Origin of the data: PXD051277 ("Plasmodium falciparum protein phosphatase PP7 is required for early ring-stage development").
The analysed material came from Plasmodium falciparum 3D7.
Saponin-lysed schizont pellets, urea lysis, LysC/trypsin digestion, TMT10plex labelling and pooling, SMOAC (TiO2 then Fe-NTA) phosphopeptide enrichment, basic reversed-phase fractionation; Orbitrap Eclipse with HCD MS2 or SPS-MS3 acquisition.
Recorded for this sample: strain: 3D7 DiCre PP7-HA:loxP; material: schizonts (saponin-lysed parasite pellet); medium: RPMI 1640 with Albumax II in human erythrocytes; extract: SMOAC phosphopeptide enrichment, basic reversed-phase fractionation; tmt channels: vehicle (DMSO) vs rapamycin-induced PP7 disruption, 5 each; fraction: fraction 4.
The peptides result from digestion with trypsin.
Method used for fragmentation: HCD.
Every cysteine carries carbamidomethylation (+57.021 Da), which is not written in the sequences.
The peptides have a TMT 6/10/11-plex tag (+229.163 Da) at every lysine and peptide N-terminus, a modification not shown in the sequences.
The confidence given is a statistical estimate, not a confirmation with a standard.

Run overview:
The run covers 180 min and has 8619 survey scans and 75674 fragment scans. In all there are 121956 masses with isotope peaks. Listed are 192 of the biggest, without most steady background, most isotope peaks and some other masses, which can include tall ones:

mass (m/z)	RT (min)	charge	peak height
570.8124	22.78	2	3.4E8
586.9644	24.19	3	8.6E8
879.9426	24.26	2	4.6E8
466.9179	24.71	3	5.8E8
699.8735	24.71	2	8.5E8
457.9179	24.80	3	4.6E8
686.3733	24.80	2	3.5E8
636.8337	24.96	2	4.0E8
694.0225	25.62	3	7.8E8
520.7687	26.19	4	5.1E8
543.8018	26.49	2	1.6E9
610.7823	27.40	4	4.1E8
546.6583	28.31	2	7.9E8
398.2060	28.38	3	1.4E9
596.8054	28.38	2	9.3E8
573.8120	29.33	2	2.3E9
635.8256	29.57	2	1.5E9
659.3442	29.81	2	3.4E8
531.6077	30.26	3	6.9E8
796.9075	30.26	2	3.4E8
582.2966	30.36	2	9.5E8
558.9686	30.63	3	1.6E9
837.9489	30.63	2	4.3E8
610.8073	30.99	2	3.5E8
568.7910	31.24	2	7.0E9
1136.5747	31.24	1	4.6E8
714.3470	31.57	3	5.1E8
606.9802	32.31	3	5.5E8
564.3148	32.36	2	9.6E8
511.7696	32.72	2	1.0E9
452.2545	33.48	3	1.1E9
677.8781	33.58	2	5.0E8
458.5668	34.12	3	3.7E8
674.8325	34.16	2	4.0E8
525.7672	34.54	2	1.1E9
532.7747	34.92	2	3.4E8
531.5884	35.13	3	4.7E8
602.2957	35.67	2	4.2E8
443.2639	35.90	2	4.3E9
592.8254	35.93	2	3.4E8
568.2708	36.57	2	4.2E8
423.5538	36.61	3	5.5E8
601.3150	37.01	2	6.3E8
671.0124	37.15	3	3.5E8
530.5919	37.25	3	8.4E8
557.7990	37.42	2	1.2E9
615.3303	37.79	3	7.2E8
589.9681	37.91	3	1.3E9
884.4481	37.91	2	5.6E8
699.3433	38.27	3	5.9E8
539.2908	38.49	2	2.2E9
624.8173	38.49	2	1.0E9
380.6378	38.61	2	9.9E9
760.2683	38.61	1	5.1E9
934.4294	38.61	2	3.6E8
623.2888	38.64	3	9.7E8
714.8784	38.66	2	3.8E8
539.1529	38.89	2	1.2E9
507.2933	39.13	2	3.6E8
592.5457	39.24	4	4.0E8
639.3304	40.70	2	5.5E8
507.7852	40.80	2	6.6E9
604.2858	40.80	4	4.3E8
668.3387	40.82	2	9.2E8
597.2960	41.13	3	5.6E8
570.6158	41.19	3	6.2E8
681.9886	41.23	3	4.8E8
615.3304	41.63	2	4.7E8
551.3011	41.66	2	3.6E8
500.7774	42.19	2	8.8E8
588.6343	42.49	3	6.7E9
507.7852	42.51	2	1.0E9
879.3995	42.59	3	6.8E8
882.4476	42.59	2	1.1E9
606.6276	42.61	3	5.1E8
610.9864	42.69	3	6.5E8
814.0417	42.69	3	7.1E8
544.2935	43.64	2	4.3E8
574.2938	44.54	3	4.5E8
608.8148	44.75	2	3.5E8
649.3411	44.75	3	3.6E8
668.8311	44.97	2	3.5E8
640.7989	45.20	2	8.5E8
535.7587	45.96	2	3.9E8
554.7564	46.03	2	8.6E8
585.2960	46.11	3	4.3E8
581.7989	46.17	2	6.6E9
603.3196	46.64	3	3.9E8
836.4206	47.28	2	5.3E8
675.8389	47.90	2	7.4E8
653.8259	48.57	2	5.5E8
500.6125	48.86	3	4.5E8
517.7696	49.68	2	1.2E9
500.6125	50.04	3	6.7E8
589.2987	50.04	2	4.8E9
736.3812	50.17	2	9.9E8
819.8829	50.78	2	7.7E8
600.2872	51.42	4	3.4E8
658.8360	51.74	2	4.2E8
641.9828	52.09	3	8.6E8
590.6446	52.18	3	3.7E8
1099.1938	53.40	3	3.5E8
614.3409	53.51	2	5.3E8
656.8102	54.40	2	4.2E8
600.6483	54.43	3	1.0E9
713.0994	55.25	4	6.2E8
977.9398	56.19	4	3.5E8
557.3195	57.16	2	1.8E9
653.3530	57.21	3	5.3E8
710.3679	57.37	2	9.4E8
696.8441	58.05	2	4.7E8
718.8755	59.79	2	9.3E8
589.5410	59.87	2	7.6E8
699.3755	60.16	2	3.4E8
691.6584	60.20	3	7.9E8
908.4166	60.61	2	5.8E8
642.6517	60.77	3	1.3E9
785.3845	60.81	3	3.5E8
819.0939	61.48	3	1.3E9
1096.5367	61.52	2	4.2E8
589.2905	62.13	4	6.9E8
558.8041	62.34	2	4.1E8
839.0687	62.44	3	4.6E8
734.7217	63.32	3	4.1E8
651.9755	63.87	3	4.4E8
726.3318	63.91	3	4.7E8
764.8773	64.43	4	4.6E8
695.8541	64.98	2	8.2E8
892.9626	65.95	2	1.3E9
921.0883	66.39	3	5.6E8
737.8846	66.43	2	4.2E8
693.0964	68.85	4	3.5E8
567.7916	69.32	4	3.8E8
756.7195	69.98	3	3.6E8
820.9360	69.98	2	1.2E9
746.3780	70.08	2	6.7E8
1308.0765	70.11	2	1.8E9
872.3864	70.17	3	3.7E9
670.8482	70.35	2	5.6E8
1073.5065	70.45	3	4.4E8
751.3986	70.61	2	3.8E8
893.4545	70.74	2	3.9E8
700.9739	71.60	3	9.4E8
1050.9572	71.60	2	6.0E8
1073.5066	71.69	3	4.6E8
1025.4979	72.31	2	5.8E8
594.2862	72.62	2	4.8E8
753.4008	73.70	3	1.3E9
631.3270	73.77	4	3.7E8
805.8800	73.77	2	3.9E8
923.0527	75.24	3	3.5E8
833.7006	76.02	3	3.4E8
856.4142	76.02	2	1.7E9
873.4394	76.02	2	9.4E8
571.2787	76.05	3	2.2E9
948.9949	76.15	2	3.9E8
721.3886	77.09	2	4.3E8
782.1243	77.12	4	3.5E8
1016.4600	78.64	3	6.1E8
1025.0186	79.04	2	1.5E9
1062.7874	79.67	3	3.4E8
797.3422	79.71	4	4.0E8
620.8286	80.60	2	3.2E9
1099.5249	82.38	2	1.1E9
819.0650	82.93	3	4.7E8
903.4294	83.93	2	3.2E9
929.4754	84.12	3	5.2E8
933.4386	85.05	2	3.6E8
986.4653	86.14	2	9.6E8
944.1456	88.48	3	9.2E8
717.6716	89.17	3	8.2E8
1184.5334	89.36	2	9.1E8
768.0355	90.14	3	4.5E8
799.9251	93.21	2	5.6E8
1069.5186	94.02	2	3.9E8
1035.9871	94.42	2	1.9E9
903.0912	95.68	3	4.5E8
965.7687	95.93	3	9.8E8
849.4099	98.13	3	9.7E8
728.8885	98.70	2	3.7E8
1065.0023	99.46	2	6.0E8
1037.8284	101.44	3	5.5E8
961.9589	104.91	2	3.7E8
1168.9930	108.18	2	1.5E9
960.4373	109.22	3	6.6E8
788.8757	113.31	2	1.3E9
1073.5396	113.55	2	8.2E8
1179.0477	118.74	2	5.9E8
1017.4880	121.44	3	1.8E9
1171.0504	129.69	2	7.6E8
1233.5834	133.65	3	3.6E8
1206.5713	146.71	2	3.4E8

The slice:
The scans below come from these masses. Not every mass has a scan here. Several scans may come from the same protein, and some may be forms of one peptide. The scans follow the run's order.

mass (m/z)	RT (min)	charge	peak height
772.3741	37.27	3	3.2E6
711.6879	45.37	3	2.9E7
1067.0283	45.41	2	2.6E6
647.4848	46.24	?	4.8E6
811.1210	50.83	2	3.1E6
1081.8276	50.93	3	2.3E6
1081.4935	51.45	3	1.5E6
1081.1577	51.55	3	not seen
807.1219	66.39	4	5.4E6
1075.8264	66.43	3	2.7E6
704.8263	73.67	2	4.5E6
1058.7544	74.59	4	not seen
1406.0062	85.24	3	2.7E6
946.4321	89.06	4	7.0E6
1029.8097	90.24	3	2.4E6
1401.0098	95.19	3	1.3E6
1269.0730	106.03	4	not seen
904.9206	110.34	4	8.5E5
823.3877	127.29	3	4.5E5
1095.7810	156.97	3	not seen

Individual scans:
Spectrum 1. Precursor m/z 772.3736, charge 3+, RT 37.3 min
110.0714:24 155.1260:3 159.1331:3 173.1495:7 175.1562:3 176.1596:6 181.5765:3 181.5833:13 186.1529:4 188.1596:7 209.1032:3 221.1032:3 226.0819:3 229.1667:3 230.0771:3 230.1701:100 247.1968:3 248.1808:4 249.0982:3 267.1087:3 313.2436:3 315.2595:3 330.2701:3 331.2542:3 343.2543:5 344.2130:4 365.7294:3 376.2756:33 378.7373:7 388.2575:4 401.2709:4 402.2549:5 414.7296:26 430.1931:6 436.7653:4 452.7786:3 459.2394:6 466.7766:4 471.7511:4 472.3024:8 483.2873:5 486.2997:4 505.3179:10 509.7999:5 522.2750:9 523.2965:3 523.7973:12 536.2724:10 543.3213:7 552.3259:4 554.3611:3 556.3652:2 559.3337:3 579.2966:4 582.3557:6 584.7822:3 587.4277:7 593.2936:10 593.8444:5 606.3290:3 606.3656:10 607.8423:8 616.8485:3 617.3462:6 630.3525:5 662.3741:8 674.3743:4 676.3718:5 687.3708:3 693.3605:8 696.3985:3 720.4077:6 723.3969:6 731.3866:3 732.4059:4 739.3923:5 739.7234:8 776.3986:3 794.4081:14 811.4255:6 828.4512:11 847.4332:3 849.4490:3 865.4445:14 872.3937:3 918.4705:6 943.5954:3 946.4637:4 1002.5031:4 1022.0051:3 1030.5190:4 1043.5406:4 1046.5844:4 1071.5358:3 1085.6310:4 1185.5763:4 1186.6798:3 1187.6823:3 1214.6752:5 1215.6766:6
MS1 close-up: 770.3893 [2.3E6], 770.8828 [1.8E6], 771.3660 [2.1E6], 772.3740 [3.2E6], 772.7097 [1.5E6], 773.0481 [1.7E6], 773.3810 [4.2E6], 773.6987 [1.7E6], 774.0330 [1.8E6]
Candidate sequences:
1. GRGVNDNENIS[+79.9663]ENTEK as its M+1 isotope | 98%
Fragment matches: 230.17 [cleaved tag], 376.28 [y1], 414.73 [b6++], 471.75 [b7++], 483.29 [b3-NH3], 505.32 [y2], 536.27 [b8++], 582.36 [b4-NH3], 584.78 [b9-NH3++], 593.29 [b9++], 606.37 [y3], 696.40 [b5-NH3], 720.41 [y4], 811.43 [b6-NH3], 828.45 [b6], 849.45 [y5], 918.47 [y6-H3PO4], 1043.54 [a8], 1071.54 [b8], 1185.58 [b9]

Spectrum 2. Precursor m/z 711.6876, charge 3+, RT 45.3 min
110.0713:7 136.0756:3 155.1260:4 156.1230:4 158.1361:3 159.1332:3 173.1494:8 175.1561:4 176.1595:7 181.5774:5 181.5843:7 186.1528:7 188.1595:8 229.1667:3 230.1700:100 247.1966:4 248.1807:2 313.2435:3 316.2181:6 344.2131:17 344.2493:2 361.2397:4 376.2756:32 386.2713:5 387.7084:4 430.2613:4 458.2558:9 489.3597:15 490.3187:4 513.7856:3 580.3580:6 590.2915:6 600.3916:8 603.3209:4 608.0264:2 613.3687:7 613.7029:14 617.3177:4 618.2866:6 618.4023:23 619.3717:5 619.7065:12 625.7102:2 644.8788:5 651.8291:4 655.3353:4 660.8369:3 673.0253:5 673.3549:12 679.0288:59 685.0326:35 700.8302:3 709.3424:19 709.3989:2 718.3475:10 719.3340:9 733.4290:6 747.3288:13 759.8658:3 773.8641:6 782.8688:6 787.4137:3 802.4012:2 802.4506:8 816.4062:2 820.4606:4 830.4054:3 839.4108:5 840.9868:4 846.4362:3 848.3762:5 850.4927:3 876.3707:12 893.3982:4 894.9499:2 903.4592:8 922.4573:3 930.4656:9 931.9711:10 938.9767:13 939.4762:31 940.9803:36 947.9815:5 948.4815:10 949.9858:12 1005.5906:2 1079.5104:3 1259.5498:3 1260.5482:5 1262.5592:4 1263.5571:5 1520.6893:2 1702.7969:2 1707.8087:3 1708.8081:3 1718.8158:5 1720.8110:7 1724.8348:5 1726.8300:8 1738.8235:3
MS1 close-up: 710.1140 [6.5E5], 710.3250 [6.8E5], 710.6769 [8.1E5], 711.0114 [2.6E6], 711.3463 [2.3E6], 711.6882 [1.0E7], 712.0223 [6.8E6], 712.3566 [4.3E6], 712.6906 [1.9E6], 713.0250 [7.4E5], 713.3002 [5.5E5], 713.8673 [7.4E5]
Candidate sequences:
1. NNCEEKS[+79.9663]DELK | 99%
Fragment matches: 230.17 [cleaved tag], 316.22 [a1], 344.21 [b1], 376.28 [y1], 430.26 [a2], 458.26 [b2], 489.36 [y2], 580.36 [y6-H3PO4++], 590.29 [a3], 600.39 [y3-H2O], 617.32 [b6++], 618.29 [b3], 618.40 [y3], 644.88 [y7-H3PO4++], 651.83 [b7-H3PO4++], 679.03 [precursor-H3PO4+++], 709.34 [b8-H3PO4++], 709.40 [y8-H3PO4++], 719.33 [a4], 733.43 [y4], 747.33 [b4], 773.86 [b9-H3PO4++], 802.45 [y5-H3PO4], 830.41 [b10-H3PO4++], 846.44 [y10-H3PO4++], 848.38 [a5], 876.37 [b5]

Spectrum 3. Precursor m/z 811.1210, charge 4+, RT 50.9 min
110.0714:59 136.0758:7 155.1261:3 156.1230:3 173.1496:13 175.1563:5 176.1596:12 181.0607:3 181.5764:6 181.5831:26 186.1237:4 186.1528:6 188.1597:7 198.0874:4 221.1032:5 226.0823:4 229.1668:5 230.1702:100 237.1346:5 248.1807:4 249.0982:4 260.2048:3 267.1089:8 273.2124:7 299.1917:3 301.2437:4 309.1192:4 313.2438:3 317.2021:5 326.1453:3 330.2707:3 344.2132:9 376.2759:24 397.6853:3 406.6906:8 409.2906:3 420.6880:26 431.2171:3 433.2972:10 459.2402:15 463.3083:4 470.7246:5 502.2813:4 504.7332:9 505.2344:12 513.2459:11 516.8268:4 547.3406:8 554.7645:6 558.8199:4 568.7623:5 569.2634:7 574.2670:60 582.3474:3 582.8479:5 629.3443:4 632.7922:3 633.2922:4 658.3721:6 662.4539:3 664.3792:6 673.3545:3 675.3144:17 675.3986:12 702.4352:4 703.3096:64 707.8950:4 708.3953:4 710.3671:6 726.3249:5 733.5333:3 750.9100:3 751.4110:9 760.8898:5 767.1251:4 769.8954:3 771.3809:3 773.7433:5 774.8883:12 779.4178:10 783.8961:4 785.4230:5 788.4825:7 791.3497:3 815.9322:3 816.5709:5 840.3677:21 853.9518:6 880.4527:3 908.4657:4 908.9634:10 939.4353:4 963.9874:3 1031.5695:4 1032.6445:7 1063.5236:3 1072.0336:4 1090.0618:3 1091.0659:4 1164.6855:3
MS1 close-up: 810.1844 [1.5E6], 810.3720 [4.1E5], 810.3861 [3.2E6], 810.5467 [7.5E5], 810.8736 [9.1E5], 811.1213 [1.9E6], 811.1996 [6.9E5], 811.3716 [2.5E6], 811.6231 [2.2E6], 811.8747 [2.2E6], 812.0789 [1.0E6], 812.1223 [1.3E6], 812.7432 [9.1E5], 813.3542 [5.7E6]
Candidate sequences:
1. NDDEHVS[+79.9663]QQGEESSYM[+15.9949]SEMKK | 55%
2. NDDEHVS[+79.9663]QQGEESSYMSEM[+15.9949]KK | 45%
Same sequence; the site is what is uncertain.
Fragment matches for the first candidate: 110.07 [imm(H)], 136.08 [imm(Y)], 230.17 [cleaved tag], 344.21 [b1], 376.28 [y1], 420.69 [b5++], 459.24 [b2], 504.73 [b7-H3PO4++], 505.23 [b7-H3PO4++ isotope], 568.76 [b8-H3PO4++], 574.27 [b3], 632.79 [b9-H3PO4++], 633.29 [b9-H3PO4++ isotope], 675.31 [a4], 703.31 [b4], 733.53 [y2], 840.37 [b5], 939.44 [b6]

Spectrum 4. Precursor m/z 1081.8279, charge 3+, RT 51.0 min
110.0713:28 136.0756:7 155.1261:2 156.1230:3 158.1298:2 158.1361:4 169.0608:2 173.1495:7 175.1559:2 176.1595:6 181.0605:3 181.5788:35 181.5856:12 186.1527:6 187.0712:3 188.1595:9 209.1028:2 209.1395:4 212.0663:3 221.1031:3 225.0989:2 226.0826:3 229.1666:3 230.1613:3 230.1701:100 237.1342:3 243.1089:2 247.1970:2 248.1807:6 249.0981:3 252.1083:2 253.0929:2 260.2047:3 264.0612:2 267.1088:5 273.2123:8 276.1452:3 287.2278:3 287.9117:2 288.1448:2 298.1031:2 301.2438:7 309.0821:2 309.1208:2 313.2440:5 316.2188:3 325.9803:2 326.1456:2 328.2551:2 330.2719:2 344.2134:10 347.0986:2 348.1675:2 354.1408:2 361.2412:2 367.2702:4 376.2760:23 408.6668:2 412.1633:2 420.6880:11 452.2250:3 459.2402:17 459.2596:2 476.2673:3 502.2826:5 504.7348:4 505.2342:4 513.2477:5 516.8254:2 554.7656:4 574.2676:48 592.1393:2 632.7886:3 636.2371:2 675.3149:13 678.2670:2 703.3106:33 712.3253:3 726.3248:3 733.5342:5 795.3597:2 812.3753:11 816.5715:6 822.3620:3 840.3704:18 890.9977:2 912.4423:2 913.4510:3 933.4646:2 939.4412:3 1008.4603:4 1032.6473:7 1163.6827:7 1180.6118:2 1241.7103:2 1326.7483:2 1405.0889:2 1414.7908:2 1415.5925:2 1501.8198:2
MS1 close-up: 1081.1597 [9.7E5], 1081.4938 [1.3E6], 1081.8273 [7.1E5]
Candidate sequences:
1. NDDEHVS[+79.9663]QQGEESSYM[+15.9949]SEMKK as its M+2 isotope | 65%
2. NDDEHVS[+79.9663]QQGEESSYMSEM[+15.9949]KK as its M+2 isotope | 30%
Same sequence; the site is what is uncertain.
Fragment matches for the first candidate: 110.07 [imm(H)], 136.08 [imm(Y)], 230.17 [cleaved tag], 316.22 [a1], 344.21 [b1], 367.27 [y2++], 376.28 [y1], 420.69 [b5++], 459.24 [b2], 504.73 [b7-H3PO4++], 505.23 [b7-H3PO4++ isotope], 574.27 [b3], 632.79 [b9-H3PO4++], 675.31 [a4], 703.31 [b4], 733.53 [y2], 812.38 [a5], 822.36 [b5-H2O], 840.37 [b5], 939.44 [b6], 1008.46 [b7-H3PO4], 1163.68 [y6-CH4SO], 1326.75 [y7-CH4SO]

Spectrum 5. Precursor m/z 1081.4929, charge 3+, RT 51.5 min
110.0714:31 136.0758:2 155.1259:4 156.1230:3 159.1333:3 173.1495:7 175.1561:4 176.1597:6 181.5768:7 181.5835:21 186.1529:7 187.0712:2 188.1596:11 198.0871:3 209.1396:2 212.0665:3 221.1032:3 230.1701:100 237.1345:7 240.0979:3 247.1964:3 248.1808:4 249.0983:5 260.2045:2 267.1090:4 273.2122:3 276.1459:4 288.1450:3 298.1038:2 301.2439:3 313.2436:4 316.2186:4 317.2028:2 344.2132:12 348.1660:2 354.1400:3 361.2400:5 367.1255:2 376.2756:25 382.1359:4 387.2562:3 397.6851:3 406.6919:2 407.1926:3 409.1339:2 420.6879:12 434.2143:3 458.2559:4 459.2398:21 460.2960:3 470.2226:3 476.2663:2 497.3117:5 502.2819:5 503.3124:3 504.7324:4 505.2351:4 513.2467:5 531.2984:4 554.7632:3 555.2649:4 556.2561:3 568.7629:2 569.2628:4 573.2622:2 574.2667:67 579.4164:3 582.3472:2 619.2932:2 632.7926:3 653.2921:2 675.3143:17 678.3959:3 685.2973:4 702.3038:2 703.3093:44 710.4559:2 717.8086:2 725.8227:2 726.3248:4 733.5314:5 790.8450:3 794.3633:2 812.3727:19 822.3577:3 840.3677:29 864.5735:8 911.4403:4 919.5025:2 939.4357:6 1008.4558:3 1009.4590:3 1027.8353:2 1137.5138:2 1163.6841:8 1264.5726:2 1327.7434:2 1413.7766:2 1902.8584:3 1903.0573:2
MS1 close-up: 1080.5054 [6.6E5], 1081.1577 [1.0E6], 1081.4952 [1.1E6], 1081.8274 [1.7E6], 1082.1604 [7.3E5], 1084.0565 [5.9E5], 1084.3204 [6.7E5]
Candidate sequences:
1. NDDEHVS[+79.9663]QQGEESSYM[+15.9949]SEMKK as its M+1 isotope | 99%
Fragment matches: 110.07 [imm(H)], 136.08 [imm(Y)], 187.07 [internal GE], 209.14 [internal HV-CO], 230.17 [cleaved tag], 237.13 [internal HV], 249.10 [internal EH-H2O], 267.11 [internal EH], 316.22 [a1], 344.21 [b1], 376.28 [y1], 382.14 [internal DEH], 420.69 [b5++], 459.24 [b2], 470.22 [b6++], 497.31 [y4++], 504.73 [b7-H3PO4++], 505.24 [b7-H3PO4++ isotope], 556.26 [b3-H2O], 568.76 [b8-H3PO4++], 569.26 [b8-H3PO4++ isotope], 574.27 [b3], 632.79 [b9-H3PO4++], 675.31 [a4], 685.30 [b4-H2O], 703.31 [b4], 725.82 [b11-H3PO4++], 726.32 [b11-H3PO4++ isotope], 733.53 [y2], 812.37 [a5], 822.36 [b5-H2O], 840.37 [b5], 864.57 [y3], 911.44 [a6], 939.44 [b6], 1008.46 [b7-H3PO4], 1009.46 [b7-H3PO4 isotope], 1163.68 [y6-CH4SO], 1264.57 [b9-H3PO4], 1413.78 [y8-CH4SO]

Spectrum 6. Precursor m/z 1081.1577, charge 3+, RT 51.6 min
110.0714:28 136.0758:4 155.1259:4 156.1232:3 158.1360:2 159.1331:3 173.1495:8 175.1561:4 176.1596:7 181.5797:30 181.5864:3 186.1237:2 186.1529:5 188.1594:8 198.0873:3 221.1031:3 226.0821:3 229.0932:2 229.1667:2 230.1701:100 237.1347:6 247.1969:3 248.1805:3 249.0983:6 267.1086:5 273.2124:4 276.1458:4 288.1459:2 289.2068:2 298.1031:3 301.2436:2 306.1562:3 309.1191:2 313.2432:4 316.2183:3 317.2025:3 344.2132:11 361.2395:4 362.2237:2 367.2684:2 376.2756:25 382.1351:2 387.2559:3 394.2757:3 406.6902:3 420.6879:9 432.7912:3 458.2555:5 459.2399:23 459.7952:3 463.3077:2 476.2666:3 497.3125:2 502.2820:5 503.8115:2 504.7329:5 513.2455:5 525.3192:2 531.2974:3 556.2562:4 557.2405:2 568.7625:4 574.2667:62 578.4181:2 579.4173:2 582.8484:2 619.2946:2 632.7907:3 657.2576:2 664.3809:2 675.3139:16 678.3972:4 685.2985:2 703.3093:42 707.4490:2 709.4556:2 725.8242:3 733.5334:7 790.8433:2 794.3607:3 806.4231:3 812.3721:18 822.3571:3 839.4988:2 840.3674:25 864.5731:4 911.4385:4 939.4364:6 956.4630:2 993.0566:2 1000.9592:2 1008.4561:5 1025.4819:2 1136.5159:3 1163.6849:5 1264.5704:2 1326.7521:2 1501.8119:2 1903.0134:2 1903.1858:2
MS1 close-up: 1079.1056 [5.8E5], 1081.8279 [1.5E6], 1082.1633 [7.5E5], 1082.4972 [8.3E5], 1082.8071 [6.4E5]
Candidate sequences:
1. NDDEHVS[+79.9663]QQGEESSYM[+15.9949]SEMKK | 99%
Fragment matches: 110.07 [imm(H)], 136.08 [imm(Y)], 230.17 [cleaved tag], 237.13 [internal HV], 249.10 [internal EH-H2O], 267.11 [internal EH], 316.22 [a1], 344.21 [b1], 367.27 [y2++], 376.28 [y1], 382.14 [internal DEH], 420.69 [b5++], 432.79 [y3++], 459.24 [b2], 497.31 [y4++], 504.73 [b7-H3PO4++], 556.26 [b3-H2O], 557.24 [b3-NH3], 568.76 [b8-H3PO4++], 574.27 [b3], 632.79 [b9-H3PO4++], 675.31 [a4], 685.30 [b4-H2O], 703.31 [b4], 725.82 [b11-H3PO4++], 733.53 [y2], 812.37 [a5], 822.36 [b5-H2O], 840.37 [b5], 864.57 [y3], 911.44 [a6], 939.44 [b6], 1008.46 [b7-H3PO4], 1136.52 [b8-H3PO4], 1163.68 [y6-CH4SO], 1264.57 [b9-H3PO4], 1326.75 [y7-CH4SO]

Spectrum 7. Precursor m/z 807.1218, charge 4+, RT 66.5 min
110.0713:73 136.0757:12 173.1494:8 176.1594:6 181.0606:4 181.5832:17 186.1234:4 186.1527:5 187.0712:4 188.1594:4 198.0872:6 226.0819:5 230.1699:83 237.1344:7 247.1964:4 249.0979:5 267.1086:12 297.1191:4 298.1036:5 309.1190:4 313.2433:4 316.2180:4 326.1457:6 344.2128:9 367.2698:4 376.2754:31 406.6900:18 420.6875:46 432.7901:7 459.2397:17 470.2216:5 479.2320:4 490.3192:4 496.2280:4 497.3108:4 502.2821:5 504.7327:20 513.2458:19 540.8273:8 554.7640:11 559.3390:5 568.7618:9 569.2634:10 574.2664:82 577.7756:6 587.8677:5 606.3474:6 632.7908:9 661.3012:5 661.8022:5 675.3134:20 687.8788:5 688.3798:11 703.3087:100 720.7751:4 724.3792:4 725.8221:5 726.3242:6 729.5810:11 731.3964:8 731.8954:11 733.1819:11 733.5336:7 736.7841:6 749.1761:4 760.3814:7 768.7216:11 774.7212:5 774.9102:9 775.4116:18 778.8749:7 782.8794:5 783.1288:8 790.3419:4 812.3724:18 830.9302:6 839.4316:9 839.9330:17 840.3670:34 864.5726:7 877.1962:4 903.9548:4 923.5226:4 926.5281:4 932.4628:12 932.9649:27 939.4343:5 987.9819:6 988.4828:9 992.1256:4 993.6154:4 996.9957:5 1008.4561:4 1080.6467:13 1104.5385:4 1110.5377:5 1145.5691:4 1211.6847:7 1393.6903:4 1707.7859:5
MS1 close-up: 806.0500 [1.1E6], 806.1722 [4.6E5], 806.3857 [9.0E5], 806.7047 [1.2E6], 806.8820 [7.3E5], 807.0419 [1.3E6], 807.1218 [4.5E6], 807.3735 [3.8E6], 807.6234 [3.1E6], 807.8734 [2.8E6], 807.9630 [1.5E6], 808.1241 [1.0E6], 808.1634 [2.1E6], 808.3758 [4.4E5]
Relative to scan 6, the neutral mass is about 15.99 Da lighter. Recurring here: scan 6's b5++, b6, y1, y2, y2++, y3, y3++ and y4++.
Candidate sequences:
1. NDDEHVS[+79.9663]QQGEESSYMSEMKK | 99%
Fragment matches: 110.07 [imm(H)], 136.08 [imm(Y)], 187.07 [internal GE], 230.17 [cleaved tag], 237.13 [internal HV], 249.10 [internal EH-H2O], 267.11 [internal EH], 316.22 [a1], 344.21 [b1], 367.27 [y2++], 376.28 [y1], 420.69 [b5++], 432.79 [y3++], 459.24 [b2], 470.22 [b6++], 497.31 [y4++], 504.73 [b7-H3PO4++], 540.83 [y5++], 568.76 [b8-H3PO4++], 569.26 [b8-H3PO4++ isotope], 574.27 [b3], 606.35 [y6++], 632.79 [b9-H3PO4++], 661.30 [b10-H3PO4++], 661.80 [b10-H3PO4++ isotope], 675.31 [a4], 687.88 [y7++], 703.31 [b4], 725.82 [b11-H3PO4++], 726.32 [b11-H3PO4++ isotope], 731.40 [y8++], 731.90 [y8++ isotope], 733.53 [y2], 774.91 [y9++], 790.34 [b12-H3PO4++], 812.37 [a5], 839.43 [y10++], 839.93 [y10++ isotope], 840.37 [b5], 864.57 [y3], 903.95 [y11++], 932.46 [y12++], 939.43 [b6], 987.98 [y13-NH3++], 988.48 [y13-NH3++ isotope], 993.62 [y4], 1008.46 [b7-H3PO4], 1080.65 [y5], 1211.68 [y6]

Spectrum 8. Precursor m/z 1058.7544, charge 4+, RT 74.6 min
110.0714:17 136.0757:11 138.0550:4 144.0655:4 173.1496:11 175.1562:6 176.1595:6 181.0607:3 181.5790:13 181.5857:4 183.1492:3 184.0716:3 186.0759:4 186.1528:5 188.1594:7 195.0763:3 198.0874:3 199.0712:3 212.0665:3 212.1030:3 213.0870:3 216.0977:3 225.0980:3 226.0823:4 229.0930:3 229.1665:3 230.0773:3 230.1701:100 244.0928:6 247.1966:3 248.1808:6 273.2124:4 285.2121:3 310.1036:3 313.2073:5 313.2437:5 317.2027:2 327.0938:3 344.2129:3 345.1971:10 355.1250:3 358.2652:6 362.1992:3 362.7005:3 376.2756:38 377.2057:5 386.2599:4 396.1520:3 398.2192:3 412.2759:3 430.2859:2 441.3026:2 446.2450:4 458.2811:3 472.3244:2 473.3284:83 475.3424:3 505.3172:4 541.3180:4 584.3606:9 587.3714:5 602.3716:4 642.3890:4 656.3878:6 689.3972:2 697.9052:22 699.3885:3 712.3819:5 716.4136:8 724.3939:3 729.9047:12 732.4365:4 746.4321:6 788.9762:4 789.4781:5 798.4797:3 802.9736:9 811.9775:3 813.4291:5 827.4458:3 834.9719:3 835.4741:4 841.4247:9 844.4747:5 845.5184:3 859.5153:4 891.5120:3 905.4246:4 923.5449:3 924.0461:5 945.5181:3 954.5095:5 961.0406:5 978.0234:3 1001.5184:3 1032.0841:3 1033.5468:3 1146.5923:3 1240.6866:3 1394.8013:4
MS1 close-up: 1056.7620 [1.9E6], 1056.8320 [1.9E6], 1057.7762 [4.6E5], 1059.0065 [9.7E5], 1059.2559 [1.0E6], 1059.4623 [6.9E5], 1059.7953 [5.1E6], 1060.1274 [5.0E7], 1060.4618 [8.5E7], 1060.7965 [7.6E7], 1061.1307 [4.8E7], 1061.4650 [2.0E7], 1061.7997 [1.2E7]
Candidate sequences:
1. M[+15.9949]VEGNEIKT[+79.9663]PIIQSEM[+15.9949]DNNDQENSTQNEPK | 90%
Fragment matches: 230.17 [cleaved tag], 358.27 [y1-H2O], 376.28 [y1], 377.21 [b1], 412.28 [b2-CH4SO], 473.33 [y2], 541.32 [b3-CH4SO], 584.36 [y3-H2O], 602.37 [y3], 699.39 [y4-NH3], 712.38 [b5-CH4SO], 716.41 [y4], 729.90 [b9-H3PO4++], 827.45 [y5-NH3], 834.97 [b11-H3PO4++], 835.47 [b11-H3PO4++ isotope], 841.42 [b6-CH4SO], 844.47 [y5], 891.51 [b12-H3PO4++], 905.42 [b6], 945.52 [y6], 954.51 [b7-CH4SO], 1146.59 [y8]

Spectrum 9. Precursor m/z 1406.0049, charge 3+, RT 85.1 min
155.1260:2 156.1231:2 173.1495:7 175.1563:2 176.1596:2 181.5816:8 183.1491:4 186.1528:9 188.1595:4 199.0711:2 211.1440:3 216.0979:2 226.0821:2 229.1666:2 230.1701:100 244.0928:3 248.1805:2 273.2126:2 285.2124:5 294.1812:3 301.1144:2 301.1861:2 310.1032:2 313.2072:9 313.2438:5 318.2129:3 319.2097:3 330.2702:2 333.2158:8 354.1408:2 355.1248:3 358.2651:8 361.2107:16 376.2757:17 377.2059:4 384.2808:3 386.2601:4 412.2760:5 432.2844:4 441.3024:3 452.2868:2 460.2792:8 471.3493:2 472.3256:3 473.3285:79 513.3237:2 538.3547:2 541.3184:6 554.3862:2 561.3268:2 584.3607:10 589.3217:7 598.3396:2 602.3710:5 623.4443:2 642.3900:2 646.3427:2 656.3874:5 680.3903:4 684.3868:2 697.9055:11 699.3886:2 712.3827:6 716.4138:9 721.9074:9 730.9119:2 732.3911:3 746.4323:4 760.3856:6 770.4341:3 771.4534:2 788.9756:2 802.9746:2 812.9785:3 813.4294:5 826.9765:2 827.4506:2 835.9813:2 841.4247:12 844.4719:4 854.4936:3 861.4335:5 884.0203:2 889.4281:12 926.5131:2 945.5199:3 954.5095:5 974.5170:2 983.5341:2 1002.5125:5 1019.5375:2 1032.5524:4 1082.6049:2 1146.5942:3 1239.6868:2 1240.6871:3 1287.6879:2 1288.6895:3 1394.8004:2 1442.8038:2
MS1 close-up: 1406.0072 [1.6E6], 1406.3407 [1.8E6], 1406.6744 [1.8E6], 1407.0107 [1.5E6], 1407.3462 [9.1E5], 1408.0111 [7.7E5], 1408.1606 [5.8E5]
Compared with scan 8, the neutral mass is about 16.00 Da lighter. Recurring here: scan 8's y1, y2, y3, y4, y5, y6 and y8. Moved by the same mass: that scan's b1 to 361.21, b6 to 889.43.
Candidate sequences:
1. MVEGNEIKT[+79.9663]PIIQSEM[+15.9949]DNNDQENSTQNEPK | 95%
2. MVEGNEIKTPIIQS[+79.9663]EM[+15.9949]DNNDQENSTQNEPK | 5%
Same sequence; the site is what is uncertain.
Fragment matches for the first candidate: 183.15 [internal PI-CO], 211.14 [internal PI], 216.10 [internal QS], 226.08 [internal NE-H2O], 230.17 [cleaved tag], 244.09 [internal NE], 301.11 [internal EGN], 333.22 [a1], 358.27 [y1-H2O], 361.21 [b1], 376.28 [y1], 432.28 [a2], 452.29 [internal PIIQ], 460.28 [b2], 471.35 [internal IK], 473.33 [y2], 561.33 [a3], 584.36 [y3-H2O], 589.32 [b3], 602.37 [y3], 646.34 [b4], 680.39 [b8++], 699.39 [y4-NH3], 716.41 [y4], 721.91 [b9-H3PO4++], 732.39 [a5], 760.39 [b5], 770.43 [b10-H3PO4++], 826.98 [b11-H3PO4++], 827.45 [y5-NH3], 844.47 [y5], 861.43 [a6], 889.43 [b6], 945.52 [y6], 974.52 [a7], 1002.51 [b7], 1032.55 [y7], 1146.59 [y8], 1442.80 [b9-H3PO4]

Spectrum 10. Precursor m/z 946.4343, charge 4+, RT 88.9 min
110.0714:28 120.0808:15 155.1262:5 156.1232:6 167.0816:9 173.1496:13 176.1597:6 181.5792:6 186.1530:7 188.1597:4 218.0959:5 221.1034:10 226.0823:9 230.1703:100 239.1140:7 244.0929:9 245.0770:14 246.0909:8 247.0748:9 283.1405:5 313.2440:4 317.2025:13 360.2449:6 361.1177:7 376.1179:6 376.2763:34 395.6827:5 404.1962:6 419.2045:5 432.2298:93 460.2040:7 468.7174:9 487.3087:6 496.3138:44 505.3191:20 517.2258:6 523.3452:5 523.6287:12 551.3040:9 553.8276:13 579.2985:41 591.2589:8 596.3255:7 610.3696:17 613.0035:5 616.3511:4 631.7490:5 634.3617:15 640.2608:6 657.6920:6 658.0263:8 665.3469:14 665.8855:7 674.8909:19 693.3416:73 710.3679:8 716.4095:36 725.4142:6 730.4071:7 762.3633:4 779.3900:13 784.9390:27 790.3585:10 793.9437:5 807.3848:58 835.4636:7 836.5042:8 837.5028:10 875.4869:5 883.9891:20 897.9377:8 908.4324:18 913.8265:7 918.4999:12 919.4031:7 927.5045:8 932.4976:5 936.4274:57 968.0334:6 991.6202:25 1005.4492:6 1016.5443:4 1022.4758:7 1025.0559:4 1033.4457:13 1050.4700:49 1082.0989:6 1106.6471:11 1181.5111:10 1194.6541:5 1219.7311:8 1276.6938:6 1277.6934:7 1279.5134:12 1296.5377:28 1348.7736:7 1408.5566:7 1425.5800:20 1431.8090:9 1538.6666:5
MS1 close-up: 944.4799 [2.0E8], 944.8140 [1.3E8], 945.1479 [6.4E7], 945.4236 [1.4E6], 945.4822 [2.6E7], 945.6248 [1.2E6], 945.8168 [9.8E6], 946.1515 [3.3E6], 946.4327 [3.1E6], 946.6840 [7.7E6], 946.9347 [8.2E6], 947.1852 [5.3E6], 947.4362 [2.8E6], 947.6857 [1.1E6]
Candidate sequences:
1. SDFNNENMDELNVS[+79.9663]PTHT[+79.9663]EIDKEEK | 90%
2. SDFNNENMDELNVS[+79.9663]PT[+79.9663]HTEIDKEEK | 10%
Same sequence; the site is what is uncertain.
Fragment matches for the first candidate: 110.07 [imm(H)], 120.08 [imm(F)], 218.10 [internal NM-CO], 221.10 [internal TH-H2O], 226.08 [internal NE-H2O], 230.17 [cleaved tag], 239.11 [internal TH], 244.09 [internal NE], 245.08 [internal DE], 246.09 [internal NM], 247.07 [internal MD], 317.20 [b1], 361.12 [internal NMD], 376.12 [internal MDE], 376.28 [y1], 432.23 [b2], 487.31 [y2-H2O], 496.31 [y4++], 505.32 [y2], 551.30 [a3], 553.83 [y5++], 579.30 [b3], 610.37 [y6++], 616.35 [y3-H2O], 634.36 [y3], 665.35 [a4], 665.89 [y7-H2O++], 674.89 [y7++], 693.34 [b4], 716.41 [y8-H3PO4++], 779.39 [a5], 784.94 [y9-H3PO4++], 790.36 [b5-NH3], 807.38 [b5], 835.46 [y10-H3PO4++], 883.99 [y11-H3PO4++], 908.43 [a6], 919.40 [b6-NH3], 936.43 [b6], 991.62 [y4], 1022.48 [a7], 1033.45 [b7-NH3], 1050.47 [b7], 1106.65 [y5], 1181.51 [b8], 1219.73 [y6], 1279.51 [b9-NH3], 1296.54 [b9], 1348.77 [y7], 1408.56 [b10-NH3], 1425.58 [b10], 1431.81 [y8-H3PO4], 1538.67 [b11]

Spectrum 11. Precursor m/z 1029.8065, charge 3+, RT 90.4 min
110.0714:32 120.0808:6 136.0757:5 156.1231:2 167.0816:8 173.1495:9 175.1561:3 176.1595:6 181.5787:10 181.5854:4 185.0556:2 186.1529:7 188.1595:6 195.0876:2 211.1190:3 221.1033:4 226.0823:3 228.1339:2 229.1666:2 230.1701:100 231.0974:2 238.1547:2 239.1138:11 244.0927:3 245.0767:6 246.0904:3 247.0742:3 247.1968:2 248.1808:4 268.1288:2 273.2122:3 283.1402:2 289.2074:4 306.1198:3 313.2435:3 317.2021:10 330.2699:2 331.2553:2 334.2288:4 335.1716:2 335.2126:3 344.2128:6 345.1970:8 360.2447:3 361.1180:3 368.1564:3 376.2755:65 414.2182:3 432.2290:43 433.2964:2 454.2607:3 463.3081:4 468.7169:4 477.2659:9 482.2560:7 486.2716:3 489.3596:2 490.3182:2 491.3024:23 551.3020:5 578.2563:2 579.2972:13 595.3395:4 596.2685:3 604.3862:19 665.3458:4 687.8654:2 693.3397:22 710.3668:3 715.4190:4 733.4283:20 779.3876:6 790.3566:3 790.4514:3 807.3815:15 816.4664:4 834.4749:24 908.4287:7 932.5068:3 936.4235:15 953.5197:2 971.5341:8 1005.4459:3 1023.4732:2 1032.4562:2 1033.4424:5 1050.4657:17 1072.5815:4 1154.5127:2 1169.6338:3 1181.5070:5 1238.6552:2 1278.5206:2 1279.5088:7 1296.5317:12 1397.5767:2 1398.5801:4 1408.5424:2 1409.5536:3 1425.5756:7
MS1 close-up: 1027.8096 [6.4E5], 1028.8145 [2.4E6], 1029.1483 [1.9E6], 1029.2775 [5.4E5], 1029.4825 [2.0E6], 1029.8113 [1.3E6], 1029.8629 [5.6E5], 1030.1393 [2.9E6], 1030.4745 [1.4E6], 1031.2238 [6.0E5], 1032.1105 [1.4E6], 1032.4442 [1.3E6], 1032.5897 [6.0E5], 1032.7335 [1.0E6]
Relative to scan 10, this peptide measures about 695.31 Da lighter. Recurring here: that scan's b4, b5, b6, b7, b8, b9, b10 and y1.
Candidate sequences:
1. SDFNNENMDELNVS[+79.9663]PTHTEIDK | 99%
Fragment matches: 110.07 [imm(H)], 120.08 [imm(F)], 211.12 [internal TH-CO], 221.10 [internal TH-H2O], 226.08 [internal NE-H2O], 228.13 [internal LN], 230.17 [cleaved tag], 231.10 [internal TE], 239.11 [internal TH], 244.09 [internal NE], 245.08 [internal DE], 246.09 [internal NM], 247.07 [internal MD], 289.21 [a1], 317.20 [b1], 361.12 [internal NMD], 368.16 [internal HTE], 376.28 [y1], 414.22 [b2-H2O], 432.23 [b2], 477.27 [y6-H2O++], 486.27 [y6++], 491.30 [y2], 551.30 [a3], 579.30 [b3], 604.39 [y3], 665.35 [a4], 693.34 [b4], 715.42 [y4-H2O], 733.43 [y4], 779.39 [a5], 790.36 [b5-NH3], 807.38 [b5], 816.47 [y5-H2O], 834.47 [y5], 908.43 [a6], 936.42 [b6], 953.52 [y6-H2O], 971.53 [y6], 1032.46 [b7-H2O], 1033.44 [b7-NH3], 1050.47 [b7], 1072.58 [y7], 1169.63 [y8], 1181.51 [b8], 1238.66 [y9-H3PO4], 1278.52 [b9-H2O], 1279.51 [b9-NH3], 1296.53 [b9], 1397.58 [a10], 1408.54 [b10-NH3], 1409.55 [b10-NH3 isotope], 1425.58 [b10]

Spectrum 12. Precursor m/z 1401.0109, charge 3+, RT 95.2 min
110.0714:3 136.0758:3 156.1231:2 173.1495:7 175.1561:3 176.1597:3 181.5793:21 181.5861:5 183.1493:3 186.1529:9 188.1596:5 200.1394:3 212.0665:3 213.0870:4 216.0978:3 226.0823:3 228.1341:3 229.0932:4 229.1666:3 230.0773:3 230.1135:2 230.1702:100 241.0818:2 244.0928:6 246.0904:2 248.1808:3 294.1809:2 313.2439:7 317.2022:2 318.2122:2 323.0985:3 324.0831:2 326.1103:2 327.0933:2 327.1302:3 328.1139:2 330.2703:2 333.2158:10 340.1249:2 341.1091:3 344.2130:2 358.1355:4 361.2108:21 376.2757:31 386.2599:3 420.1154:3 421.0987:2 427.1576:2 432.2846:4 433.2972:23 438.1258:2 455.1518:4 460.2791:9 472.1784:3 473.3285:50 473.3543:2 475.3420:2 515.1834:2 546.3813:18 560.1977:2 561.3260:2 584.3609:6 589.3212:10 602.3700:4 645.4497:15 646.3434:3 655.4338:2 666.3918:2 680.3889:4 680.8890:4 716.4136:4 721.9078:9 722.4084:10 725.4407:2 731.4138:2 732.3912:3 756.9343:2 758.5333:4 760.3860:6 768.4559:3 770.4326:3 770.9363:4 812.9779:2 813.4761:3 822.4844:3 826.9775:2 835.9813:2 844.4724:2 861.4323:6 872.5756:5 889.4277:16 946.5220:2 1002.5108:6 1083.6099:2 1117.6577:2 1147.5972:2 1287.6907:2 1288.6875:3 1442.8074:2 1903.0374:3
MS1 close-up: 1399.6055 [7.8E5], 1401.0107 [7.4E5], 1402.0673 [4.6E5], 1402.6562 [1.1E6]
Candidate sequences:
1. MVEGNEIKT[+79.9663]PIIQSEMDNNDQENSTQNEPK as its M+1 isotope | 95%
Fragment matches: 230.17 [cleaved tag], 333.22 [a1], 358.14 [internal NDQ], 361.21 [b1], 376.28 [y1], 432.28 [a2], 460.28 [b2], 472.18 [internal NNDQ], 473.33 [y2], 561.33 [a3], 584.36 [y3-H2O], 589.32 [b3], 602.37 [y3], 646.34 [b4], 680.39 [b8++], 680.89 [b8++ isotope], 716.41 [y4], 721.91 [b9-H3PO4++], 722.41 [b9-H3PO4++ isotope], 732.39 [a5], 760.39 [b5], 770.43 [b10-H3PO4++], 770.94 [b10-H3PO4++ isotope], 826.98 [b11-H3PO4++], 844.47 [y5], 861.43 [a6], 889.43 [b6], 1002.51 [b7], 1442.81 [b9-H3PO4]

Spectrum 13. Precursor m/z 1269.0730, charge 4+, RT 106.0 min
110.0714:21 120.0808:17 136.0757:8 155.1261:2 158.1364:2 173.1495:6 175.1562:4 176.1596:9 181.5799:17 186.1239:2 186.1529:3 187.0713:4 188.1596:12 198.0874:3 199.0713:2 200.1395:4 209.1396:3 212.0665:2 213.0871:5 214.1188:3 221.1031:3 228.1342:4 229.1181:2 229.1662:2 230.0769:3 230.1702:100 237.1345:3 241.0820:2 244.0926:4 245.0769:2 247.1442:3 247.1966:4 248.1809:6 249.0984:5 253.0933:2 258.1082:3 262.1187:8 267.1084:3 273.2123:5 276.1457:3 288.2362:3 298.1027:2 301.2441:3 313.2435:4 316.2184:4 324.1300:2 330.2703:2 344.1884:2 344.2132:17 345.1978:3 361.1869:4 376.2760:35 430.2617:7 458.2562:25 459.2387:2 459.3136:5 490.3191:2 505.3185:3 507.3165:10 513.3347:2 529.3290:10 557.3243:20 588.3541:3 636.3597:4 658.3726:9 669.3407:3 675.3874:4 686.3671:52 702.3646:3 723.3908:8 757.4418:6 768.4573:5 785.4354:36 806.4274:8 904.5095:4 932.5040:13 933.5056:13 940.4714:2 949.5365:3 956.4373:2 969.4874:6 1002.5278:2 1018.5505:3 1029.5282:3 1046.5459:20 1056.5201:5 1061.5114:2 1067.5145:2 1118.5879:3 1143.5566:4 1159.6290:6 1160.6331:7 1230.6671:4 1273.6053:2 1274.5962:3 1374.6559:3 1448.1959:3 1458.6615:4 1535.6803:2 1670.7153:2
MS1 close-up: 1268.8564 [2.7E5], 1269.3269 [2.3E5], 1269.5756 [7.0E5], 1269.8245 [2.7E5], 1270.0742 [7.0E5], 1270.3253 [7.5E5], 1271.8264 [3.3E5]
Candidate sequences:
1. NNVEVFNIAEGEECNLKNDDEHVSQQGEES[+79.9663]SYM[+15.9949]SEMK | 30%
2. NNVEVFNIAEGEECNLKNDDEHVSQQGEESS[+79.9663]YM[+15.9949]SEMK | 25%
3. NNVEVFNIAEGEECNLKNDDEHVSQQGEESSY[+79.9663]M[+15.9949]SEMK | 20%
4. NNVEVFNIAEGEECNLKNDDEHVS[+79.9663]QQGEESSYM[+15.9949]SEMK | 15%
Same sequence; the site is what is uncertain.
Fragment matches for the first candidate: 110.07 [imm(H)], 120.08 [imm(F)], 136.08 [imm(Y)], 186.12 [internal NV-CO], 187.07 [internal EG], 200.14 [internal NI-CO], 209.14 [internal HV-CO], 214.12 [internal NV], 228.13 [internal NI], 229.12 [internal VE], 230.08 [internal ND], 230.17 [cleaved tag], 237.13 [internal HV], 245.08 [internal DE], 247.14 [internal VF], 249.10 [internal EH-H2O], 258.11 [internal AEG], 262.12 [internal FN], 267.11 [internal EH], 316.22 [a1], 344.21 [b1], 361.19 [internal VFN], 376.28 [y1], 430.26 [a2], 458.26 [b2], 507.32 [y2], 529.33 [a3], 557.32 [b3], 636.36 [y3], 658.37 [a4], 669.34 [b4-NH3], 686.37 [b4], 702.36 [internal KNDD], 723.39 [y4], 757.44 [a5], 785.44 [b5], 806.43 [y5-CH4SO], 904.51 [a6], 932.50 [b6], 933.51 [b6 isotope], 969.49 [y6-CH4SO], 1018.55 [a7], 1029.53 [b7-NH3], 1046.55 [b7], 1056.52 [y7-CH4SO], 1159.63 [b8], 1160.63 [b8 isotope], 1230.67 [b9]

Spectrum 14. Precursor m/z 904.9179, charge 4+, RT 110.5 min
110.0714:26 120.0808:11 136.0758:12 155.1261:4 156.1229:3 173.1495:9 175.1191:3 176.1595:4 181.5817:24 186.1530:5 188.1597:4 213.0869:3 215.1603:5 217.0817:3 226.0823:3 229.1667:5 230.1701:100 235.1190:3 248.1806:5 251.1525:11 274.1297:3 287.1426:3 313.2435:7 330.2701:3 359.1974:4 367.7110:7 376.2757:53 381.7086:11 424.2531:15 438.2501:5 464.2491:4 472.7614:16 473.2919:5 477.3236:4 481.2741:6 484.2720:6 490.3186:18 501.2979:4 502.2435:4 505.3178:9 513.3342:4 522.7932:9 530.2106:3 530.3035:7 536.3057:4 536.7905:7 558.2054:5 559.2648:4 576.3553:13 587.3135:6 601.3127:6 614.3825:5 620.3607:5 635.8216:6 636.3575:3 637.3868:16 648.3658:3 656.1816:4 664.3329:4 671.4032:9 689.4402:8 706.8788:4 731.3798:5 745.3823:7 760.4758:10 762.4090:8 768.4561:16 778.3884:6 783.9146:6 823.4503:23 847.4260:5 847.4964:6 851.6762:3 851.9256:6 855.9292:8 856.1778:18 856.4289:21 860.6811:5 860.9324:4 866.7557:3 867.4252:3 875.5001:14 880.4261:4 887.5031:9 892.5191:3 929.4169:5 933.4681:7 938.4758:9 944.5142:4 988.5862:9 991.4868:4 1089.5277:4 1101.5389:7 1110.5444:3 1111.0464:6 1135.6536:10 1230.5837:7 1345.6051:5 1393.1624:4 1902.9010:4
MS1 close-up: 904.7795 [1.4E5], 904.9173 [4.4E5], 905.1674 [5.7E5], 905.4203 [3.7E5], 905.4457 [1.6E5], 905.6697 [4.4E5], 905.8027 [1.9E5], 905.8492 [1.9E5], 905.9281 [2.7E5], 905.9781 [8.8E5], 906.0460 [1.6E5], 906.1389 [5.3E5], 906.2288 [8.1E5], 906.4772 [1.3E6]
Candidate sequences:
1. RDFNIS[+79.9663]QES[+79.9663]GLDYKDEYDGEFNK | 98%
Fragment matches: 120.08 [imm(F)], 136.08 [imm(Y)], 230.17 [cleaved tag], 251.15 [b2++], 376.28 [y1], 381.71 [b4++], 438.25 [b5++], 472.76 [b6-H3PO4++], 473.29 [y2-NH3], 484.27 [b2-NH3], 490.32 [y2], 501.30 [b2], 536.79 [b7-H3PO4++], 601.31 [b8-H3PO4++], 636.36 [internal DYK], 637.39 [y3], 648.37 [b3], 745.38 [b4-NH3], 762.41 [b4], 823.45 [y5], 847.50 [a5], 875.50 [b5], 880.43 [precursor-H3PO4++++], 933.47 [y11++], 938.48 [y6], 944.51 [b6-H3PO4], 1101.54 [y7], 1110.54 [y15-H3PO4++], 1111.05 [y15-H3PO4++ isotope], 1230.58 [y8], 1345.61 [y9]

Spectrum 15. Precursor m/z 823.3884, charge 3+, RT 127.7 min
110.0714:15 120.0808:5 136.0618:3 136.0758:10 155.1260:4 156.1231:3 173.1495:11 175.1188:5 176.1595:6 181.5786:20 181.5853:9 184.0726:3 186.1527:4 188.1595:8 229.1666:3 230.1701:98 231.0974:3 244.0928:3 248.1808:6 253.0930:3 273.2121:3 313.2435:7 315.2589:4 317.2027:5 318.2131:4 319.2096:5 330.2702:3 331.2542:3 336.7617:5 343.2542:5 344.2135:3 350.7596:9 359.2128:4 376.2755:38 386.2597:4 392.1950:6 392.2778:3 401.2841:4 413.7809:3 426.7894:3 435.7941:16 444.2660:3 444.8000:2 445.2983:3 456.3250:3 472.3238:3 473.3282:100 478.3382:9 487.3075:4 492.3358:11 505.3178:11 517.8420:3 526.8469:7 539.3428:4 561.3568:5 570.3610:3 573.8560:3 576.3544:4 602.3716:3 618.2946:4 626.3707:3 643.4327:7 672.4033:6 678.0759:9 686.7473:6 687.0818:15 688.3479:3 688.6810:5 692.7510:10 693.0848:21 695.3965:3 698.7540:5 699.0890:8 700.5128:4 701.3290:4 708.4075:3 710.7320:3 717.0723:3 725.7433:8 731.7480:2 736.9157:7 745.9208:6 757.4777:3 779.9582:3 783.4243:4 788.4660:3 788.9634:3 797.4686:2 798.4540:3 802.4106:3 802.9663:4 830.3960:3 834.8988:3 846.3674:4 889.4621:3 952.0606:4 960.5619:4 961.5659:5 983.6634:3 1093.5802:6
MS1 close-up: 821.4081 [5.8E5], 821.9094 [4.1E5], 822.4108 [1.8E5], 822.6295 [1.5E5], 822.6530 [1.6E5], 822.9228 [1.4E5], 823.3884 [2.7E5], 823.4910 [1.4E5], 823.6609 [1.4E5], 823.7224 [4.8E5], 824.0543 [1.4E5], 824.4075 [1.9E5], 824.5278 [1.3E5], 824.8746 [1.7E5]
Candidate sequences:
1. LKTS[+79.9663]IS[+79.9663]S[+79.9663]S[+79.9663]ENGIPK | 70%
2. LKT[+79.9663]SIS[+79.9663]S[+79.9663]S[+79.9663]ENGIPK | 25%
Same sequence; the site is what is uncertain.
Fragment matches for the first candidate: 230.17 [cleaved tag], 315.26 [a1], 343.25 [b1], 350.76 [b2++], 376.28 [y1], 392.28 [b3-H2O++], 401.28 [b3++], 435.79 [b4-H3PO4++], 473.33 [y2], 492.34 [b5-H3PO4++], 643.43 [y4], 700.51 [b2], 757.48 [y5], 983.66 [b5-H3PO4]

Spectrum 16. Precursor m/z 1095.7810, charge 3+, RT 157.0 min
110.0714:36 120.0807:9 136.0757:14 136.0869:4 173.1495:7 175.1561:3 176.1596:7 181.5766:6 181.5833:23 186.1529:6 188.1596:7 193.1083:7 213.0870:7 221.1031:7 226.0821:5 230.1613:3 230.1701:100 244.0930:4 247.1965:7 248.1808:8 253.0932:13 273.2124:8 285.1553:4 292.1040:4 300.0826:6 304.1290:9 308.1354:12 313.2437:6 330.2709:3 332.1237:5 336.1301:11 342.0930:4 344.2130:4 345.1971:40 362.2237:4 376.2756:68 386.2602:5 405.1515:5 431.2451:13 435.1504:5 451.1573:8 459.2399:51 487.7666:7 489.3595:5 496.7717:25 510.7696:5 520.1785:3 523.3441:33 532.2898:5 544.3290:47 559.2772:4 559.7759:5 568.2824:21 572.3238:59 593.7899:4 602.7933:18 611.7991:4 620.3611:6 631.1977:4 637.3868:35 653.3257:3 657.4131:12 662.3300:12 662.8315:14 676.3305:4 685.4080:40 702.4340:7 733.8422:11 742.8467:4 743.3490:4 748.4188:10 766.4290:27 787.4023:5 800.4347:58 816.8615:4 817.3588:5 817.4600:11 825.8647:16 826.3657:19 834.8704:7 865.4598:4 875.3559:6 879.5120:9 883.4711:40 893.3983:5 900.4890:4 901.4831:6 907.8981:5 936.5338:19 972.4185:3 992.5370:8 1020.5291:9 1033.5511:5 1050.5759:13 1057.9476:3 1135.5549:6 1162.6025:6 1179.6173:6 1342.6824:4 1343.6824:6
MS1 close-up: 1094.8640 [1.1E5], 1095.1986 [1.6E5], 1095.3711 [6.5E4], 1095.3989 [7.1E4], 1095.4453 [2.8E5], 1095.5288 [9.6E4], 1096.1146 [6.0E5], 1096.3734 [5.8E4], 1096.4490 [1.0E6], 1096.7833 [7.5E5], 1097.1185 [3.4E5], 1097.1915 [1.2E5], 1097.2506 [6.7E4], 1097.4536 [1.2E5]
Candidate sequences: none found

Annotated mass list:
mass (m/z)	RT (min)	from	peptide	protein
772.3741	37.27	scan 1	GRGVNDNENIS[+79.9663]ENTEK as its M+1 isotope	Uncharacterized protein (Q8IJB8)
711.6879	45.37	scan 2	NNCEEKS[+79.9663]DELK	Uncharacterized protein (Q8IJB8)
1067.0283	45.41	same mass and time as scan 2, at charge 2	NNCEEKS[+79.9663]DELK	Uncharacterized protein (Q8IJB8)
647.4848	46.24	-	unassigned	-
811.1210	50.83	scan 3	NDDEHVS[+79.9663]QQGEESSYM[+15.9949]SEMKK (site uncertain)	Uncharacterized protein (Q8IJB8)
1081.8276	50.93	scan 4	NDDEHVS[+79.9663]QQGEESSYM[+15.9949]SEMKK as its M+2 isotope (site uncertain)	Uncharacterized protein (Q8IJB8)
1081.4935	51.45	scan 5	NDDEHVS[+79.9663]QQGEESSYM[+15.9949]SEMKK as its M+1 isotope	Uncharacterized protein (Q8IJB8)
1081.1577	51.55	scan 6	NDDEHVS[+79.9663]QQGEESSYM[+15.9949]SEMKK	Uncharacterized protein (Q8IJB8)
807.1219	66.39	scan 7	NDDEHVS[+79.9663]QQGEESSYMSEMKK	Uncharacterized protein (Q8IJB8)
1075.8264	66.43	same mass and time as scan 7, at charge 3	NDDEHVS[+79.9663]QQGEESSYMSEMKK	Uncharacterized protein (Q8IJB8)
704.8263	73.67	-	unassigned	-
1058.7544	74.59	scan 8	M[+15.9949]VEGNEIKT[+79.9663]PIIQSEM[+15.9949]DNNDQENSTQNEPK	Uncharacterized protein (Q8IJB8)
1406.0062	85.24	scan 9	MVEGNEIKT[+79.9663]PIIQSEM[+15.9949]DNNDQENSTQNEPK (site uncertain)	Uncharacterized protein (Q8IJB8)
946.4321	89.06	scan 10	SDFNNENMDELNVS[+79.9663]PTHT[+79.9663]EIDKEEK (site uncertain)	Uncharacterized protein (C0H4X7)
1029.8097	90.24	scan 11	SDFNNENMDELNVS[+79.9663]PTHTEIDK	Uncharacterized protein (C0H4X7)
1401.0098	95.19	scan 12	MVEGNEIKT[+79.9663]PIIQSEMDNNDQENSTQNEPK as its M+1 isotope	Uncharacterized protein (Q8IJB8)
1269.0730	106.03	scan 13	NNVEVFNIAEGEECNLKNDDEHVSQQGEES[+79.9663]SYM[+15.9949]SEMK (site uncertain)	Uncharacterized protein (Q8IJB8)
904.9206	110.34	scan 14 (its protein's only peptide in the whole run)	RDFNIS[+79.9663]QES[+79.9663]GLDYKDEYDGEFNK	EMP1-trafficking protein (Q8IK49) (rests on one peptide)
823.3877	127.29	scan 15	LKTS[+79.9663]IS[+79.9663]S[+79.9663]S[+79.9663]ENGIPK (site uncertain)	Uncharacterized protein (C0H4X7)
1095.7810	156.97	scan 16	unassigned	-

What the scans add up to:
- Scans 1, 2, 3, 4, 5, 6, 7, 8, 9, 12 and 13: 5 peptides of Uncharacterized protein (PF3D7_1028600, Q8IJB8). These scans cover residues 19-67 and 99-144 of its 171 residues.
- Scans 10, 11 and 15: 3 peptides of Uncharacterized protein (PF3D7_0825000, C0H4X7). These scans cover residues 1506-1530 and 1587-1600 of its 1664 residues.